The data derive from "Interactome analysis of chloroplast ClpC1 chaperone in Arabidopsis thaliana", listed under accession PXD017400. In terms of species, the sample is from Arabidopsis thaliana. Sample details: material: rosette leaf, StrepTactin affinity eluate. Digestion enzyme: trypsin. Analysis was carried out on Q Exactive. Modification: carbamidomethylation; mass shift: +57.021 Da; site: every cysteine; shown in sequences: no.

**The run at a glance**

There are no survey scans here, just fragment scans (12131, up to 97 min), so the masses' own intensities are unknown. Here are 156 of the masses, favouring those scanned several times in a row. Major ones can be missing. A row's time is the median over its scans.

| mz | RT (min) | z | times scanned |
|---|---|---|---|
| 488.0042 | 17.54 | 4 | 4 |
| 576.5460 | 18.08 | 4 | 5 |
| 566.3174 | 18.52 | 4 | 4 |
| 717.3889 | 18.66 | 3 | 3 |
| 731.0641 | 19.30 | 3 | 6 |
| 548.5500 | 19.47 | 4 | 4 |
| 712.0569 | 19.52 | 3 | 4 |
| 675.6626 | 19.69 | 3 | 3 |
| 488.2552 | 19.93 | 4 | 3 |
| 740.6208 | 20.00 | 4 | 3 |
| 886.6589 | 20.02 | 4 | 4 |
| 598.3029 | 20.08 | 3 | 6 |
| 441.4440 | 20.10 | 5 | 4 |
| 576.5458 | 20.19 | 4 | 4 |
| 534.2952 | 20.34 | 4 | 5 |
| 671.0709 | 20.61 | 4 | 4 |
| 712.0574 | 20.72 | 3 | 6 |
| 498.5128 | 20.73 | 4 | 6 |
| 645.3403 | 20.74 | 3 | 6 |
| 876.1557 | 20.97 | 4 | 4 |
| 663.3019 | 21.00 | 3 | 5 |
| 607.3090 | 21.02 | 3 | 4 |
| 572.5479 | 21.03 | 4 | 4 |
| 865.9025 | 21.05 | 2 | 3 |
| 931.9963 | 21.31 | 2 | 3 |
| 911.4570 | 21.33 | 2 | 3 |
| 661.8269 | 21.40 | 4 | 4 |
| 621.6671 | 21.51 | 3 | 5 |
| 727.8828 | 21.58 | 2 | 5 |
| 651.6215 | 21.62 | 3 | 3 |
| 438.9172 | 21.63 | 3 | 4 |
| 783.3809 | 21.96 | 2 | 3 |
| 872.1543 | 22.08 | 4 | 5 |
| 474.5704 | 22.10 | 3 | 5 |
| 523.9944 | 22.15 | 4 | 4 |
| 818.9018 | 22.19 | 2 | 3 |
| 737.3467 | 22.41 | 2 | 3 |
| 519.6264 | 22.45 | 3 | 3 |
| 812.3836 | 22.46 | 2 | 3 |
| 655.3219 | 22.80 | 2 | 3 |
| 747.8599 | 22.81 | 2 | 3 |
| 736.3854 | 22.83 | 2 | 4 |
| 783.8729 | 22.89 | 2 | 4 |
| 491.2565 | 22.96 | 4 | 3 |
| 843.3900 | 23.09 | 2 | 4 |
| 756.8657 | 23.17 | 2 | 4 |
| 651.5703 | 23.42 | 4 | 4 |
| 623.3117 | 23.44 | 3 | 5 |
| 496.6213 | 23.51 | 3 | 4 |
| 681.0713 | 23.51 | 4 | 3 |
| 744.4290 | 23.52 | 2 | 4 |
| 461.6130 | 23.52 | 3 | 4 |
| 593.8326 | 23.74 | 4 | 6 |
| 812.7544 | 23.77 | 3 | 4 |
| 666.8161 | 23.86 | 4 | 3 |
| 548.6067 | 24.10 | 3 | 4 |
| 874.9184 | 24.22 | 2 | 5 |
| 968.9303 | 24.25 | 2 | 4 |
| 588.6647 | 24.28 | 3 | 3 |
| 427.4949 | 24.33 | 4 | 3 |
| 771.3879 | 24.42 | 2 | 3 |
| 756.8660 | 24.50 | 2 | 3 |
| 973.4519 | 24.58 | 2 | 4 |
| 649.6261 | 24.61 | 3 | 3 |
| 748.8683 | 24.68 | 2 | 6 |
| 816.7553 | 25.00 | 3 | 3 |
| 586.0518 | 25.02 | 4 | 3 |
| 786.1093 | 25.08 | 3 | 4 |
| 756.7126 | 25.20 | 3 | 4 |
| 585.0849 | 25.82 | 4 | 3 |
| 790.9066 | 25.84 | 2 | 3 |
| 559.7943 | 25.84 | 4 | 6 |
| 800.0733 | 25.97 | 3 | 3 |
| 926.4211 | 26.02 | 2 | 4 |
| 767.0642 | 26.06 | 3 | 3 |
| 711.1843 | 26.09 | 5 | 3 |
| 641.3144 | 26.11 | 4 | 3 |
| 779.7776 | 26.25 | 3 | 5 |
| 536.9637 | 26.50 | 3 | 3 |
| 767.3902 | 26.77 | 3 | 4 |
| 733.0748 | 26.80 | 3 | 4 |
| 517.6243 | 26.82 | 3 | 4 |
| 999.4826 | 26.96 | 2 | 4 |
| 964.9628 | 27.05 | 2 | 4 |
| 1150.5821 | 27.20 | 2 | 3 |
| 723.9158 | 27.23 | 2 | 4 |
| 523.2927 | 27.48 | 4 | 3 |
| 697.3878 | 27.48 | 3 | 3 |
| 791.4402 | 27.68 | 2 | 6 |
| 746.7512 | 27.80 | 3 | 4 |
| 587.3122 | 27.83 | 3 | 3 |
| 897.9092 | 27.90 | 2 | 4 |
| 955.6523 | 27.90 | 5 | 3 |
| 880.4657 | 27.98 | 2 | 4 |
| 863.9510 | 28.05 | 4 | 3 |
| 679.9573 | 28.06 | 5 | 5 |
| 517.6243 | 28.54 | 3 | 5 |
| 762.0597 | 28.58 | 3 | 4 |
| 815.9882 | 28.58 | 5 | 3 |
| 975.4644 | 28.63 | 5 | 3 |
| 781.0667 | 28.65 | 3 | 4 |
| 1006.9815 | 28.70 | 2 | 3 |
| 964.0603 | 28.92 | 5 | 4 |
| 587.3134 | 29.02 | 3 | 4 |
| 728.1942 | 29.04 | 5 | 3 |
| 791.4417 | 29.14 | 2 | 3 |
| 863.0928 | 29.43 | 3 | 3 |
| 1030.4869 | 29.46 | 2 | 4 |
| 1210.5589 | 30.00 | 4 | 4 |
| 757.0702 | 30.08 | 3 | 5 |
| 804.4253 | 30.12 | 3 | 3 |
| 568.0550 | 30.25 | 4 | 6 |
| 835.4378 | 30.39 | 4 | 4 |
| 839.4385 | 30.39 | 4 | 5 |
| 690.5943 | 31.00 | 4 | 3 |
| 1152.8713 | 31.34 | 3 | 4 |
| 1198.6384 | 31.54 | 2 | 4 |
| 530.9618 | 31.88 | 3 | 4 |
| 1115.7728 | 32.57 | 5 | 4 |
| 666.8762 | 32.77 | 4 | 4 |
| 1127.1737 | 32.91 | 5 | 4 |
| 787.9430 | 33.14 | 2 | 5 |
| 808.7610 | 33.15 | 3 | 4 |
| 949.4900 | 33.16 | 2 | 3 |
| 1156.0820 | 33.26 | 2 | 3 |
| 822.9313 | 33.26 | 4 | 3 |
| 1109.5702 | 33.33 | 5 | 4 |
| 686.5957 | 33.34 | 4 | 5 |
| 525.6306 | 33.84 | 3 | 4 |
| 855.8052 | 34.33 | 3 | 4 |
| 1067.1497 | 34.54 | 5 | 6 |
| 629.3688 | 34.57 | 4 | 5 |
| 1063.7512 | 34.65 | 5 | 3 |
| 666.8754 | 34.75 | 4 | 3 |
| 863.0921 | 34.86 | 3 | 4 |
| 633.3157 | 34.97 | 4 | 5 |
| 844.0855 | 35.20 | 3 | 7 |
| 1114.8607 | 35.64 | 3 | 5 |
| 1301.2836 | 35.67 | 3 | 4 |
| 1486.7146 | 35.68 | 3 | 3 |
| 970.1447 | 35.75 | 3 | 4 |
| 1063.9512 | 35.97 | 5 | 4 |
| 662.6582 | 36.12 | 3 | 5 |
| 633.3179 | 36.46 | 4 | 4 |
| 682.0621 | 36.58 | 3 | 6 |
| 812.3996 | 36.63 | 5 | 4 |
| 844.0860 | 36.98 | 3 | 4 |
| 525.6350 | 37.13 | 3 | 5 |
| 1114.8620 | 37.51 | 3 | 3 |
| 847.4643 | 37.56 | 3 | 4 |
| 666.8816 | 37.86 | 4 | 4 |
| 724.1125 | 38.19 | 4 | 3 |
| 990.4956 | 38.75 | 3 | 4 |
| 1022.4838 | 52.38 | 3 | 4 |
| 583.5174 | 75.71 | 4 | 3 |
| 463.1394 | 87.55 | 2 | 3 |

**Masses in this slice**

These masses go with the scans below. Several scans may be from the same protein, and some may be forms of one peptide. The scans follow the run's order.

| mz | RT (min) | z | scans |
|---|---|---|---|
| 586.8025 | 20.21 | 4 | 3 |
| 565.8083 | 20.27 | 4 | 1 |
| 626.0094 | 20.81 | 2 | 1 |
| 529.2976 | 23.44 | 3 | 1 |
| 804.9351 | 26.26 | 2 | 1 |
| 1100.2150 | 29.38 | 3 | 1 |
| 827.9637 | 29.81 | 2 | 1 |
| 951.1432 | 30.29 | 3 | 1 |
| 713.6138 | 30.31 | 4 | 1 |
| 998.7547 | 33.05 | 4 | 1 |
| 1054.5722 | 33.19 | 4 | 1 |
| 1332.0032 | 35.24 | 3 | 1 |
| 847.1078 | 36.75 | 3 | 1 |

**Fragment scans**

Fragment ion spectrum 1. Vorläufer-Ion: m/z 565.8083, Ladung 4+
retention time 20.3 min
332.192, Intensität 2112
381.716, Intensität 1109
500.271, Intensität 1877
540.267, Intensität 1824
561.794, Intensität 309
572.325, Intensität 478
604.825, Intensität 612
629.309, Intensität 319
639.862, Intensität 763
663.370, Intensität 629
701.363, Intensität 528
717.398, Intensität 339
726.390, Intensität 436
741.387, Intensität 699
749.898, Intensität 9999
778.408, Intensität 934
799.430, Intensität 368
Matched peaks: none made
Candidate: unassigned

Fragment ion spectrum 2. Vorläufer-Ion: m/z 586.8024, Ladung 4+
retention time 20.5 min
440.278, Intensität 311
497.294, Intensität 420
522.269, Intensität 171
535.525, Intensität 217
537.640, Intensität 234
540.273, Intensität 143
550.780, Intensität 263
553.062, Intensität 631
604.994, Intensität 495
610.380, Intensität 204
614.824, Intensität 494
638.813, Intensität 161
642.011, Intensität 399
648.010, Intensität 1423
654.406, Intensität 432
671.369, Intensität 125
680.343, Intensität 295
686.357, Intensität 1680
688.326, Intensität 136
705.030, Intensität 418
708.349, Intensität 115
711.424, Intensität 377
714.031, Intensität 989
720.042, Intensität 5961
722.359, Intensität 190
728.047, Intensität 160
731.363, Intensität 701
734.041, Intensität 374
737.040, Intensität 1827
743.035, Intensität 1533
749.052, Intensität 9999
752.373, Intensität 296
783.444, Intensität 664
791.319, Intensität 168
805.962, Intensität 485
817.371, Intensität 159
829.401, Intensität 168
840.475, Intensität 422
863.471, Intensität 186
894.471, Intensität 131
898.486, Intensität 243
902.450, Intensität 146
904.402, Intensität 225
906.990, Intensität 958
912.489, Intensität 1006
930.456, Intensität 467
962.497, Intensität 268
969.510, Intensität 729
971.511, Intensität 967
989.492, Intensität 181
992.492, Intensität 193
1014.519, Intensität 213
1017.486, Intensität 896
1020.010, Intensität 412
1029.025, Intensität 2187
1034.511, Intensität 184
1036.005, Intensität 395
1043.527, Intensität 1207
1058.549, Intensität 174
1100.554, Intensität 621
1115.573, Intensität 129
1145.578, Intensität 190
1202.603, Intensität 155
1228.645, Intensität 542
Matched peaks: none made
Candidate: unidentified

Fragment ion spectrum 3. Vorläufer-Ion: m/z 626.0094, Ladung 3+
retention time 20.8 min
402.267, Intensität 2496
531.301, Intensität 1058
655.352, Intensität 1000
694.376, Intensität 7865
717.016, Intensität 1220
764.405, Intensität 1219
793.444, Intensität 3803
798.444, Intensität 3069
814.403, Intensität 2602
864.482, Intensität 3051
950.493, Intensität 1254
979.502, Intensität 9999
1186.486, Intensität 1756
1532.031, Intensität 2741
Matched peaks: {"y4": 402.267, "y6 +YE": 694.376, "y7 +V": 793.444, "y8 +A": 864.482, "y9 +D": 979.502, "b8": 798.444}
Candidate: VVKNVGSNVDAVYEVGVK (90%)
From: Subtilisin-like protease SBT1.4 (SBT1.4, Q9LVJ1)

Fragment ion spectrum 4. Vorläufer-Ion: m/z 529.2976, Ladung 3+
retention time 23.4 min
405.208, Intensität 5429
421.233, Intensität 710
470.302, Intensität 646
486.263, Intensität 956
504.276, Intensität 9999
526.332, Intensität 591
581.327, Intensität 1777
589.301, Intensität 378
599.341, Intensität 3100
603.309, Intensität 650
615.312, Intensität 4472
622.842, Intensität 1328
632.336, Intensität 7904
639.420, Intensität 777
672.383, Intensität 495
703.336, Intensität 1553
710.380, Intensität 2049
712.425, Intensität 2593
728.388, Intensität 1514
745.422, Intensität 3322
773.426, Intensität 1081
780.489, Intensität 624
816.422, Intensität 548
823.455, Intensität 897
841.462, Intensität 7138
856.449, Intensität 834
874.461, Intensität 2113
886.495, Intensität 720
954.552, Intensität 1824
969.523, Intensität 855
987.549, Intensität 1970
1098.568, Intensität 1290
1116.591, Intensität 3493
Matched peaks: {"y3 +TER": 405.208, "y4 +V": 504.276, "y5 +Q": 632.336, "y6 +L": 745.422, "y7 +E": 874.461, "y8 +I": 987.549, "y9 +E": 1116.591, "y10^2 +K": 622.842, "y11^2 +V": 672.383, "b4": 470.302, "b5 +E": 599.341, "b6 +I": 712.425, "b7 +E": 841.462, "b7^2": 421.233, "b8 +L": 954.552, "y4-H2O": 486.263, "y5-NH3": 615.312, "y6-NH3": 728.388, "y7-H2O": 856.449, "y8-H2O": 969.523, "y9-H2O": 1098.568, "b5-H2O": 581.327, "b7-H2O": 823.455}
Candidate: LEVKEIELQVTER (99%)
From: Chaperone protein ClpC2, chloroplastic (CLPC2, Q9SXJ7)

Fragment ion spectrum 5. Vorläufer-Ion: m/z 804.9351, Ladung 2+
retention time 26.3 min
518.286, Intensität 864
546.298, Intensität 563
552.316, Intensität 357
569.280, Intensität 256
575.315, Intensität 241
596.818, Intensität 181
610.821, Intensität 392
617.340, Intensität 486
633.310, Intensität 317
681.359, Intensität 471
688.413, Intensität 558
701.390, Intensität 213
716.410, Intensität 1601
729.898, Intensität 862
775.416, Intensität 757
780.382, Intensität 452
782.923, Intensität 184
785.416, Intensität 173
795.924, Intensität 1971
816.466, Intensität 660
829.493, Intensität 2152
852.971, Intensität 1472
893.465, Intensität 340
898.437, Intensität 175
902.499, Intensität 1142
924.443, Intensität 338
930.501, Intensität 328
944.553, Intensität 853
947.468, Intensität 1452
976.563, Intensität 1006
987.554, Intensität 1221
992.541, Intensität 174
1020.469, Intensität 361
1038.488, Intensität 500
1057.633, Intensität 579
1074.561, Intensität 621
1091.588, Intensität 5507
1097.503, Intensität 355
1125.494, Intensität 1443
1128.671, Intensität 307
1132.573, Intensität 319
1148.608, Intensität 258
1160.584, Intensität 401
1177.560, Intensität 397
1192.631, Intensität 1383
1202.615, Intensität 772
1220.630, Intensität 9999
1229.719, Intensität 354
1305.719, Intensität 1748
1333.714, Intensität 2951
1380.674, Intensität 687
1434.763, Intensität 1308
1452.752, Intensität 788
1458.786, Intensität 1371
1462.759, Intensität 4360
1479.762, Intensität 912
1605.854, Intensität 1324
Matched peaks: {"y4": 518.286, "y5 +D": 633.310, "y6 +F": 780.382, "y7 +L": 893.465, "y12": 1452.752, "b6": 716.410, "b7 +L": 829.493, "b8 +F": 976.563, "b9 +D": 1091.588, "b9^2": 546.298, "b10 +E": 1220.630, "b10^2": 610.821, "b11 +I": 1333.714, "b12 +E": 1462.759, "y12-H2O": 1434.763, "b9-NH3": 1074.561, "b10-H2O": 1202.615, "a6": 688.413, "a10": 1192.631, "a11": 1305.719, "parent-H2O^2": 795.924}
Candidate: RPYSVILFDEIEK (70%) or RPYTVVLFDEIEK (15%)
More than one peptide fits the precursor and some of the fragments.

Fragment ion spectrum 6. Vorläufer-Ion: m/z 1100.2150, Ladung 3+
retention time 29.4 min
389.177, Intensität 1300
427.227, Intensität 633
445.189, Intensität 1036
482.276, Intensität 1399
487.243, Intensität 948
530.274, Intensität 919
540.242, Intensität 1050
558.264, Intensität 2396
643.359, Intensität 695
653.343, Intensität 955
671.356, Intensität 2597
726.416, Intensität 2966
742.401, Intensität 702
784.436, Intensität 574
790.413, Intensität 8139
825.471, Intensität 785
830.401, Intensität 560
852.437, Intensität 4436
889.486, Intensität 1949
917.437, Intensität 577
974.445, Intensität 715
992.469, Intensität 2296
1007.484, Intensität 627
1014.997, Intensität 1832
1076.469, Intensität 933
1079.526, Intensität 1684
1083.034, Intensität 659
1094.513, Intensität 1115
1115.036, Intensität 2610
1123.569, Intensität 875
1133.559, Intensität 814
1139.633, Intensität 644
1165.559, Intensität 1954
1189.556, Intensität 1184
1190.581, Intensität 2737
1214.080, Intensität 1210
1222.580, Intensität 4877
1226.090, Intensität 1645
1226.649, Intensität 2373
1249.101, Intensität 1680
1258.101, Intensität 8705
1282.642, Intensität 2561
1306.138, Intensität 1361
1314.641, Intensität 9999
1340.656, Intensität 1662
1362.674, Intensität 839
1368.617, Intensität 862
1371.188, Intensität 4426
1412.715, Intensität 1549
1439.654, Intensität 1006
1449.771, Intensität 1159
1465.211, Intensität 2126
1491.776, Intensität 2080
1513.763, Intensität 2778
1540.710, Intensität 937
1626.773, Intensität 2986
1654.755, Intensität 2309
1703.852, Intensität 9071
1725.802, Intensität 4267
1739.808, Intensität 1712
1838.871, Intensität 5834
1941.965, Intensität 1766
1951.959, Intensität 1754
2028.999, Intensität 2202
Matched peaks: {"y8": 790.413, "y9 +V": 889.486, "y11 +HL": 1139.633, "y12 +S": 1226.649, "y14 +AD": 1412.715, "y15 +T": 1513.763, "y19": 1941.965, "y20 +S": 2028.999, "y20^2": 1014.997, "y21^2 +E": 1079.526, "y22^2 +A": 1115.036, "y23^2 +T": 1165.559, "y24^2 +N": 1222.580, "y25^2 +A": 1258.101, "y26^2 +L": 1314.641, "y27^2 +I": 1371.188, "y29^2 +GM": 1465.211, "b6": 427.227, "b7 +M": 558.264, "b8 +I": 671.356, "b9 +L": 784.436, "y8-CH4SO": 726.416, "y15-CH4SO": 1449.771, "y22-CH4SO^2": 1083.034, "y23-CH4SO^2": 1133.559, "y24-CH4SO^2": 1190.581, "y24-NH3^2": 1214.080, "y25-H2O^2": 1249.101, "y26-CH4SO^2": 1282.642, "y26-NH3^2": 1306.138, "y27-NH3^2": 1362.674, "b8-H2O": 653.343, "b15-NH3": 1340.656, "b18-H2O": 1654.755, "a7": 530.274, "a8": 643.359}
Candidate: LAGGAGMILANTAESGEELTADSHLVPATM(ox)VGAK (99%)
From: Subtilisin-like protease SBT1.4 (SBT1.4, Q9LVJ1)

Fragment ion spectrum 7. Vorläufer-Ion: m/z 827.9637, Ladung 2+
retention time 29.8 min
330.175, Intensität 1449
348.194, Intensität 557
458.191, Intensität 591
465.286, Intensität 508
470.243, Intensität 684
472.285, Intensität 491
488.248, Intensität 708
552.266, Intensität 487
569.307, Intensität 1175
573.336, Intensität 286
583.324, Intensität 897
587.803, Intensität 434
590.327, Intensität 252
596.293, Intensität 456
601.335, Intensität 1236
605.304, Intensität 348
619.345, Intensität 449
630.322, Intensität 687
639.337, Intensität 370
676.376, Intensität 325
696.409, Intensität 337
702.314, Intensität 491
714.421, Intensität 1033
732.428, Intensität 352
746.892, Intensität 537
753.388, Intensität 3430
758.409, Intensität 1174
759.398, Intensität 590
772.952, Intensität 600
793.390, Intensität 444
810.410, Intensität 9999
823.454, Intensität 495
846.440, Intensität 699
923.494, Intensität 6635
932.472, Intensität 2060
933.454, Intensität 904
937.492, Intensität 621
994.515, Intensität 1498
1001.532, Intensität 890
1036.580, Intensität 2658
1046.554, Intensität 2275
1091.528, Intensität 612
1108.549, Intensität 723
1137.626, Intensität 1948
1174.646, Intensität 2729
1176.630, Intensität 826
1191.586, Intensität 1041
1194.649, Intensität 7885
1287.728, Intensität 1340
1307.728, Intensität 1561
Matched peaks: {"y5": 569.307, "y7 +PS": 753.388, "y8 +G": 810.410, "y9 +I": 923.494, "y10 +L": 1036.580, "y11 +T": 1137.626, "y12 +G": 1194.649, "y13 +L": 1307.728, "b3 +ISF": 348.194, "b6 +LGT": 619.345, "b7 +L": 732.428, "y8-NH3": 793.390, "y12-H2O": 1176.630, "b6-H2O": 601.335, "b7-H2O": 714.421}
Candidate: ISFLGTLIGPSPP(ox)SPR (25%) or ISFLGTLIGPSPPSP(ox)R (25%) or ISFLGTLIGPSP(ox)PSPR (25%)
These differ only in where the modification sits.
From: Subtilisin-like protease SBT1.4 (SBT1.4, Q9LVJ1), if the peptide is right

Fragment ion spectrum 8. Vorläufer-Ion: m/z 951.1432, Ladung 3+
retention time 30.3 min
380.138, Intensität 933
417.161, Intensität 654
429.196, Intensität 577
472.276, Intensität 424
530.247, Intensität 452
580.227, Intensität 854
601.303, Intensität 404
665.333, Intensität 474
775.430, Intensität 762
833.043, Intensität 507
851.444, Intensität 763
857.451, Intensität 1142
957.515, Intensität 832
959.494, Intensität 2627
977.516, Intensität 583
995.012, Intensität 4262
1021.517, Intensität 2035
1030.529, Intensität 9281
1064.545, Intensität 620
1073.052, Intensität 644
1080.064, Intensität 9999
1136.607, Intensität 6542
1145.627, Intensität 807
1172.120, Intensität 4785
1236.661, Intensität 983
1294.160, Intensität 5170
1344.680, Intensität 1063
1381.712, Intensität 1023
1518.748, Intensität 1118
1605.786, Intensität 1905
Matched peaks: {"y4": 472.276, "y8": 977.516, "y11 +QYI": 1381.712, "y12 +H": 1518.748, "y13 +S": 1605.786, "y16^2 +AQL": 959.494, "y17^2 +A": 995.012, "y18^2 +A": 1030.529, "y19^2 +V": 1080.064, "y20^2 +L": 1136.607, "y21^2 +A": 1172.120, "y22^2 +E": 1236.661, "y23^2 +D": 1294.160, "y24^2 +T": 1344.680, "b5": 580.227, "y14-NH3^2": 851.444, "y18-H2O^2": 1021.517, "internal TDEA": 417.161, "internal DEAL": 429.196}
Candidate: YTDEALVAAAQLSHQYISDRFLPDK (99%)
From: Chaperone protein ClpC2, chloroplastic (CLPC2, Q9SXJ7)

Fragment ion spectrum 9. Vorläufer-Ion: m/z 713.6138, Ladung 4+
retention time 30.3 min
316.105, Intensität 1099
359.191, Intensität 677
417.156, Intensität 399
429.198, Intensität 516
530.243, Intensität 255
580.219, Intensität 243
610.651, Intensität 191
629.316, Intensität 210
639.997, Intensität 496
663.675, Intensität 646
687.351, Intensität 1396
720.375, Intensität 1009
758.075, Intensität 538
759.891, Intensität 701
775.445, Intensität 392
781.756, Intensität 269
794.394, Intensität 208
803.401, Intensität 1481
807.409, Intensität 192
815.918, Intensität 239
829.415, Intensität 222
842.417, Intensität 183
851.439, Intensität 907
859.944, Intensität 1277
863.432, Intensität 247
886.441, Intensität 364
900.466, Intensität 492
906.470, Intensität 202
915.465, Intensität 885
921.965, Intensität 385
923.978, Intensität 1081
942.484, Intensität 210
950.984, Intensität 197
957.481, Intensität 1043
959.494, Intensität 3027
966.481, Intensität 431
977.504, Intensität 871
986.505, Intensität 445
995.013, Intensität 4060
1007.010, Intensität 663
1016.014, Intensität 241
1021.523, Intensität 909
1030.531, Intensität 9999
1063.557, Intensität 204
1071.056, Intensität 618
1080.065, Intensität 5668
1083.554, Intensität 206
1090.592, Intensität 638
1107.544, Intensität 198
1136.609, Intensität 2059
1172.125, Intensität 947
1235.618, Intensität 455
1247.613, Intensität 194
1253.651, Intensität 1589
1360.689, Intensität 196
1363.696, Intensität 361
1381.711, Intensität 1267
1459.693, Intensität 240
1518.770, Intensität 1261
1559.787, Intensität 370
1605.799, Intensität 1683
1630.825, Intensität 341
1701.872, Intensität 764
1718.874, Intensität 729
Same neutral mass as scan 8, in a different charge state and at about the same time. Shared peaks include that scan's y12, y13, y16^2, y17^2, y18^2, y19^2, y20^2 and y21^2.
Matched peaks: {"y3 +PDK": 359.191, "y6 +RFL": 775.445, "y8 +SD": 977.504, "y9 +I": 1090.592, "y10 +Y": 1253.651, "y11 +Q": 1381.711, "y12 +H": 1518.770, "y12^2": 759.891, "y13 +S": 1605.799, "y13^2": 803.401, "y14 +L": 1718.874, "y14^2": 859.944, "y15^2 +Q": 923.978, "y16^2 +A": 959.494, "y16^3": 639.997, "y17^2 +A": 995.013, "y17^3": 663.675, "y18^2 +A": 1030.531, "y18^3": 687.351, "y19^2 +V": 1080.065, "y19^3": 720.375, "y20^2 +L": 1136.609, "y20^3": 758.075, "y21^2 +A": 1172.125, "y21^3": 781.756, "b5": 580.219, "y11-H2O": 1363.696, "y13-H2O^2": 794.394, "y14-NH3": 1701.872, "y14-NH3^2": 851.439, "y15-NH3^2": 915.465, "y16-NH3^2": 950.984, "y17-NH3^2": 986.505, "y18-H2O^2": 1021.523, "y19-H2O^2": 1071.056, "internal DEAL": 429.198}
Candidate: YTDEALVAAAQLSHQYISDRFLPDK (99%)
From: Chaperone protein ClpC2, chloroplastic (CLPC2, Q9SXJ7)

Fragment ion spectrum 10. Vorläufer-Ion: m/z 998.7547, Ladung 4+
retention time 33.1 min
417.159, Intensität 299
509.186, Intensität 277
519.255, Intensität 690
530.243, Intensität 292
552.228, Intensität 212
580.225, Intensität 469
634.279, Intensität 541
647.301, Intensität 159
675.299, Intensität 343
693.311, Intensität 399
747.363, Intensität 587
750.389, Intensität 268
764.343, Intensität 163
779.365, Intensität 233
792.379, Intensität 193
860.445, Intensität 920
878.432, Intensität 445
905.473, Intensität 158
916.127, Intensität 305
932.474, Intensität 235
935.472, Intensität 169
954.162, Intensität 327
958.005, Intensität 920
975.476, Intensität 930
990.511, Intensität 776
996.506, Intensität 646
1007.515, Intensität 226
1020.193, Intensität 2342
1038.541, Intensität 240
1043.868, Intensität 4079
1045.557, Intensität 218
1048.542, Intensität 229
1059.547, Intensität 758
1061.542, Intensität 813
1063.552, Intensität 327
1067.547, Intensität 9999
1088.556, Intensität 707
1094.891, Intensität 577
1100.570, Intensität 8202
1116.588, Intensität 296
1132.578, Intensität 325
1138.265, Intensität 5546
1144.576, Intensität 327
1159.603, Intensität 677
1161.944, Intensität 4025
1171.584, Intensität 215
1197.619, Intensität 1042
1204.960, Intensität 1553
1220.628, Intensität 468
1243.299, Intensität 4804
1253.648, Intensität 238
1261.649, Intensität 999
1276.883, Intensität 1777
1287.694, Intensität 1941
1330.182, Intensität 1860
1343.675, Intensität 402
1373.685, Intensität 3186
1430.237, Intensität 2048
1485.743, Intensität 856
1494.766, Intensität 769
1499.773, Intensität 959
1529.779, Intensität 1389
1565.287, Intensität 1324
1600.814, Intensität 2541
Relative to scan 9, this peptide measures about 1140.56 Da heavier. The peaks in common include scan 9's b5. Moved by the same mass, divided by the ion's charge: that scan's y3 to 1499.773 (y14 here), y12^2 to 1330.182 (y23^2 here), y13^2 to 1373.685 (y24^2 here), y14^2 to 1430.237 (y25^2 here), y16^2 to 1529.779 (y27^2 here).
Matched peaks: {"y5": 519.255, "y6 +D": 634.279, "y7 +I": 747.363, "y8 +L": 860.445, "y9 +D": 975.476, "y10 +I": 1088.556, "y11 +A": 1159.603, "y12 +K": 1287.694, "y14 +PD": 1499.773, "y14^2": 750.389, "y19^2": 1059.547, "y21^2 +YI": 1197.619, "y22^2 +Q": 1261.649, "y23^2 +H": 1330.182, "y24^2 +S": 1373.685, "y24^3": 916.127, "y25^2 +L": 1430.237, "y26^3 +Q": 996.506, "y27^2 +A": 1529.779, "y27^3": 1020.193, "y28^2 +A": 1565.287, "y28^3": 1043.868, "y29^2 +A": 1600.814, "y29^3": 1067.547, "y30^3 +V": 1100.570, "y31^3 +L": 1138.265, "y32^3 +A": 1161.944, "y33^3 +E": 1204.960, "y34^3 +D": 1243.299, "b4": 509.186, "b5 +A": 580.225, "b6 +L": 693.311, "b7 +V": 792.379, "y18-NH3^2": 1007.515, "y26-NH3^2": 1485.743, "b6-H2O": 675.299, "a5": 552.228, "internal TDEA": 417.159}
Candidate: YTDEALVAAAQLSHQYISDRFLPDKAIDLIDEAGSR (99%)
From: Chaperone protein ClpC2, chloroplastic (CLPC2, Q9SXJ7)

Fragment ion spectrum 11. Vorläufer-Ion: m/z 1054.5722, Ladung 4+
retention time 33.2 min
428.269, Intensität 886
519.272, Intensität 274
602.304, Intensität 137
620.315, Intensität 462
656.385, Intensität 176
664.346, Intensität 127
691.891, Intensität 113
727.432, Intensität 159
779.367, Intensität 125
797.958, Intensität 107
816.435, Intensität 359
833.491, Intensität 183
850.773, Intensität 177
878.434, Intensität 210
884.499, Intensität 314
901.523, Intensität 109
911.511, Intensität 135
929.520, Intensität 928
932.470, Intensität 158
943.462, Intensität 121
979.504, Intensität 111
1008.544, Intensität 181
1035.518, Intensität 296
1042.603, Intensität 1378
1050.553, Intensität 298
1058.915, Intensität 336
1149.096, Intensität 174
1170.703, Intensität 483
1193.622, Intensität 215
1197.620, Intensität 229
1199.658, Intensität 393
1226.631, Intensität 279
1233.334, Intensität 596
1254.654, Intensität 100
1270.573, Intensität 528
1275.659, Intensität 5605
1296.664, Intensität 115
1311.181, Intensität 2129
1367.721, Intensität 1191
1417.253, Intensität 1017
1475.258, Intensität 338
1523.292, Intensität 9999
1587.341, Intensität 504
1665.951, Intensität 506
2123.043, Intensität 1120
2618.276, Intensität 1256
Matched peaks: {"y3 +PRR": 428.269, "y5 +ID": 656.385, "y7 +LD": 884.499, "y10 +PTD": 1197.620, "y11 +G": 1254.654, "y17^2": 943.462, "y19^2 +LA": 1035.518, "y21^2 +NI": 1149.096, "y24^2 +PGV": 1275.659, "y24^3": 850.773, "y25^2 +A": 1311.181, "y26^2 +I": 1367.721, "y27^2 +V": 1417.253, "y29^2 +PD": 1523.292, "y30^2 +K": 1587.341, "b5": 519.272, "b6 +T": 620.315, "b8 +PV": 816.435, "b9 +I": 929.520, "b10 +L": 1042.603, "b11 +K": 1170.703, "b13^2 +PD": 691.891, "b15^2 +VI": 797.958, "b16 +A": 1665.951, "b16^2": 833.491, "b6-H2O": 602.304, "b9-H2O": 911.511, "b18-H2O^2": 901.523}
Candidate: GPNHLTPVILKPDVIAPGVNILAGWTGMVGPTDLDIDPRR (90%)
From: Subtilisin-like protease SBT1.4 (SBT1.4, Q9LVJ1)

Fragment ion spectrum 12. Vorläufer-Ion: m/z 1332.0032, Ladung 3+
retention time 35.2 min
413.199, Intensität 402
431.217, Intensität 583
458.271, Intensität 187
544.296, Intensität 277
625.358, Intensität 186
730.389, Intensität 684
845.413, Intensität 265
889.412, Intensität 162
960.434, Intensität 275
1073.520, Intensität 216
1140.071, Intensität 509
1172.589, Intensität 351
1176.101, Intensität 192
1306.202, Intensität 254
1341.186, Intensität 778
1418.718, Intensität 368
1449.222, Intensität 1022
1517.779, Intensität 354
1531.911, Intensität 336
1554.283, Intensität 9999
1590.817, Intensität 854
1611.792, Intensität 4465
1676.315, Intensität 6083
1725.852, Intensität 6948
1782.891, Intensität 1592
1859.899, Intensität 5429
Matched peaks: {"y4": 458.271, "y7 +TGN": 730.389, "y8 +D": 845.413, "y9 +D": 960.434, "y10 +L": 1073.520, "y11 +V": 1172.589, "y13 +FV": 1418.718, "y15 +TA": 1590.817, "y22^2": 1140.071, "y26^2": 1341.186, "y28^2 +SE": 1449.222, "y30^2 +PL": 1554.283, "y31^2 +D": 1611.792, "y32^2 +E": 1676.315, "y33^2 +V": 1725.852, "b4": 431.217, "b5 +I": 544.296, "b18": 1859.899, "b29^2": 1517.779, "b4-H2O": 413.199, "b6-H2O": 625.358}
Candidate: TVTEIVEDPLSEAFLAGSFKPGDTAFVVLDDTGNPSVR (90%)
From: Chaperone protein ClpD, chloroplastic (CLPD, P42762)

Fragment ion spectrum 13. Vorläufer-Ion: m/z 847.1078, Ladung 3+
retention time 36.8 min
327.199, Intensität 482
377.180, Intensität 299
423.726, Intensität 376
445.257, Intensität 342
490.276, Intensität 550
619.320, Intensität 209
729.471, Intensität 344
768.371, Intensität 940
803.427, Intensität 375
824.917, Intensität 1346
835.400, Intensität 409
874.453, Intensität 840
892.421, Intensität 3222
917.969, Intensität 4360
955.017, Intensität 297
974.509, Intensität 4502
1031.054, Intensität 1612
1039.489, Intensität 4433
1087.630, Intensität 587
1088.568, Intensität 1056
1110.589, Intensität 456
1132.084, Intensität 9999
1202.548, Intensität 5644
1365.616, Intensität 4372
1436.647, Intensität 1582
Matched peaks: {"y7^2": 423.726, "y14^2": 768.371, "y15^2 +L": 824.917, "y16^2 +V": 874.453, "y17^2 +S": 917.969, "y18^2 +L": 974.509, "y19^2 +I": 1031.054, "y20^2 +D": 1088.568, "y21^2 +S": 1132.084}
Candidate: YLSDILSVLALTMSADGERESLR (90%)
From: 26S proteasome non-ATPase regulatory subunit 2 homolog A (RPN1A, Q9SIV2)
Looks chimeric with: ALAAYYFGSEEAMIR, 2+, precursor 846.41. Ions: y4 490.276, y5 619.320, y7 835.400, y8 892.421, y9 1039.489, y10 1202.548, y11 1365.616, y12 1436.647

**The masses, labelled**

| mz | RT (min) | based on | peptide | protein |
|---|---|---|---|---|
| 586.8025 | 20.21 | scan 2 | unknown | - |
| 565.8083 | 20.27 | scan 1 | unknown | - |
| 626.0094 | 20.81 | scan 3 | VVKNVGSNVDAVYEVGVK | SBT1.4 |
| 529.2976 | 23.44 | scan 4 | LEVKEIELQVTER | CLPC2 |
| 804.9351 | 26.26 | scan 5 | RPYSVILFDEIEK (uncertain) | - |
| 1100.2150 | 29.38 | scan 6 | LAGGAGMILANTAESGEELTADSHLVPATM(ox)VGAK | SBT1.4 |
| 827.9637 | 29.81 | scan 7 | ISFLGTLIGPSPP(ox)SPR (only a guess) | SBT1.4, if the peptide is right |
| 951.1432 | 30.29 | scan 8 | YTDEALVAAAQLSHQYISDRFLPDK | CLPC2 |
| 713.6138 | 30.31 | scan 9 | YTDEALVAAAQLSHQYISDRFLPDK | CLPC2 |
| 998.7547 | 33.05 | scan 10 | YTDEALVAAAQLSHQYISDRFLPDKAIDLIDEAGSR | CLPC2 |
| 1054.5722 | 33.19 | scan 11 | GPNHLTPVILKPDVIAPGVNILAGWTGMVGPTDLDIDPRR | SBT1.4 |
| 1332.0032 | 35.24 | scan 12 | TVTEIVEDPLSEAFLAGSFKPGDTAFVVLDDTGNPSVR | CLPD |
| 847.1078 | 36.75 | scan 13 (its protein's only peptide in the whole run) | YLSDILSVLALTMSADGERESLR | RPN1A (rests on one peptide) |

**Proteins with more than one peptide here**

- Scans 3, 6 and 11: 3 peptides of Subtilisin-like protease SBT1.4 (SBT1.4, Q9LVJ1). These scans cover residues 422-455, 497-536 and 686-703 of its 777 residues. Scan 7 may belong here too.
- Scans 4, 8, 9 and 10: 3 peptides of Chaperone protein ClpC2, chloroplastic (CLPC2, Q9SXJ7). These scans cover residues 481-516 and 858-870 of its 952 residues.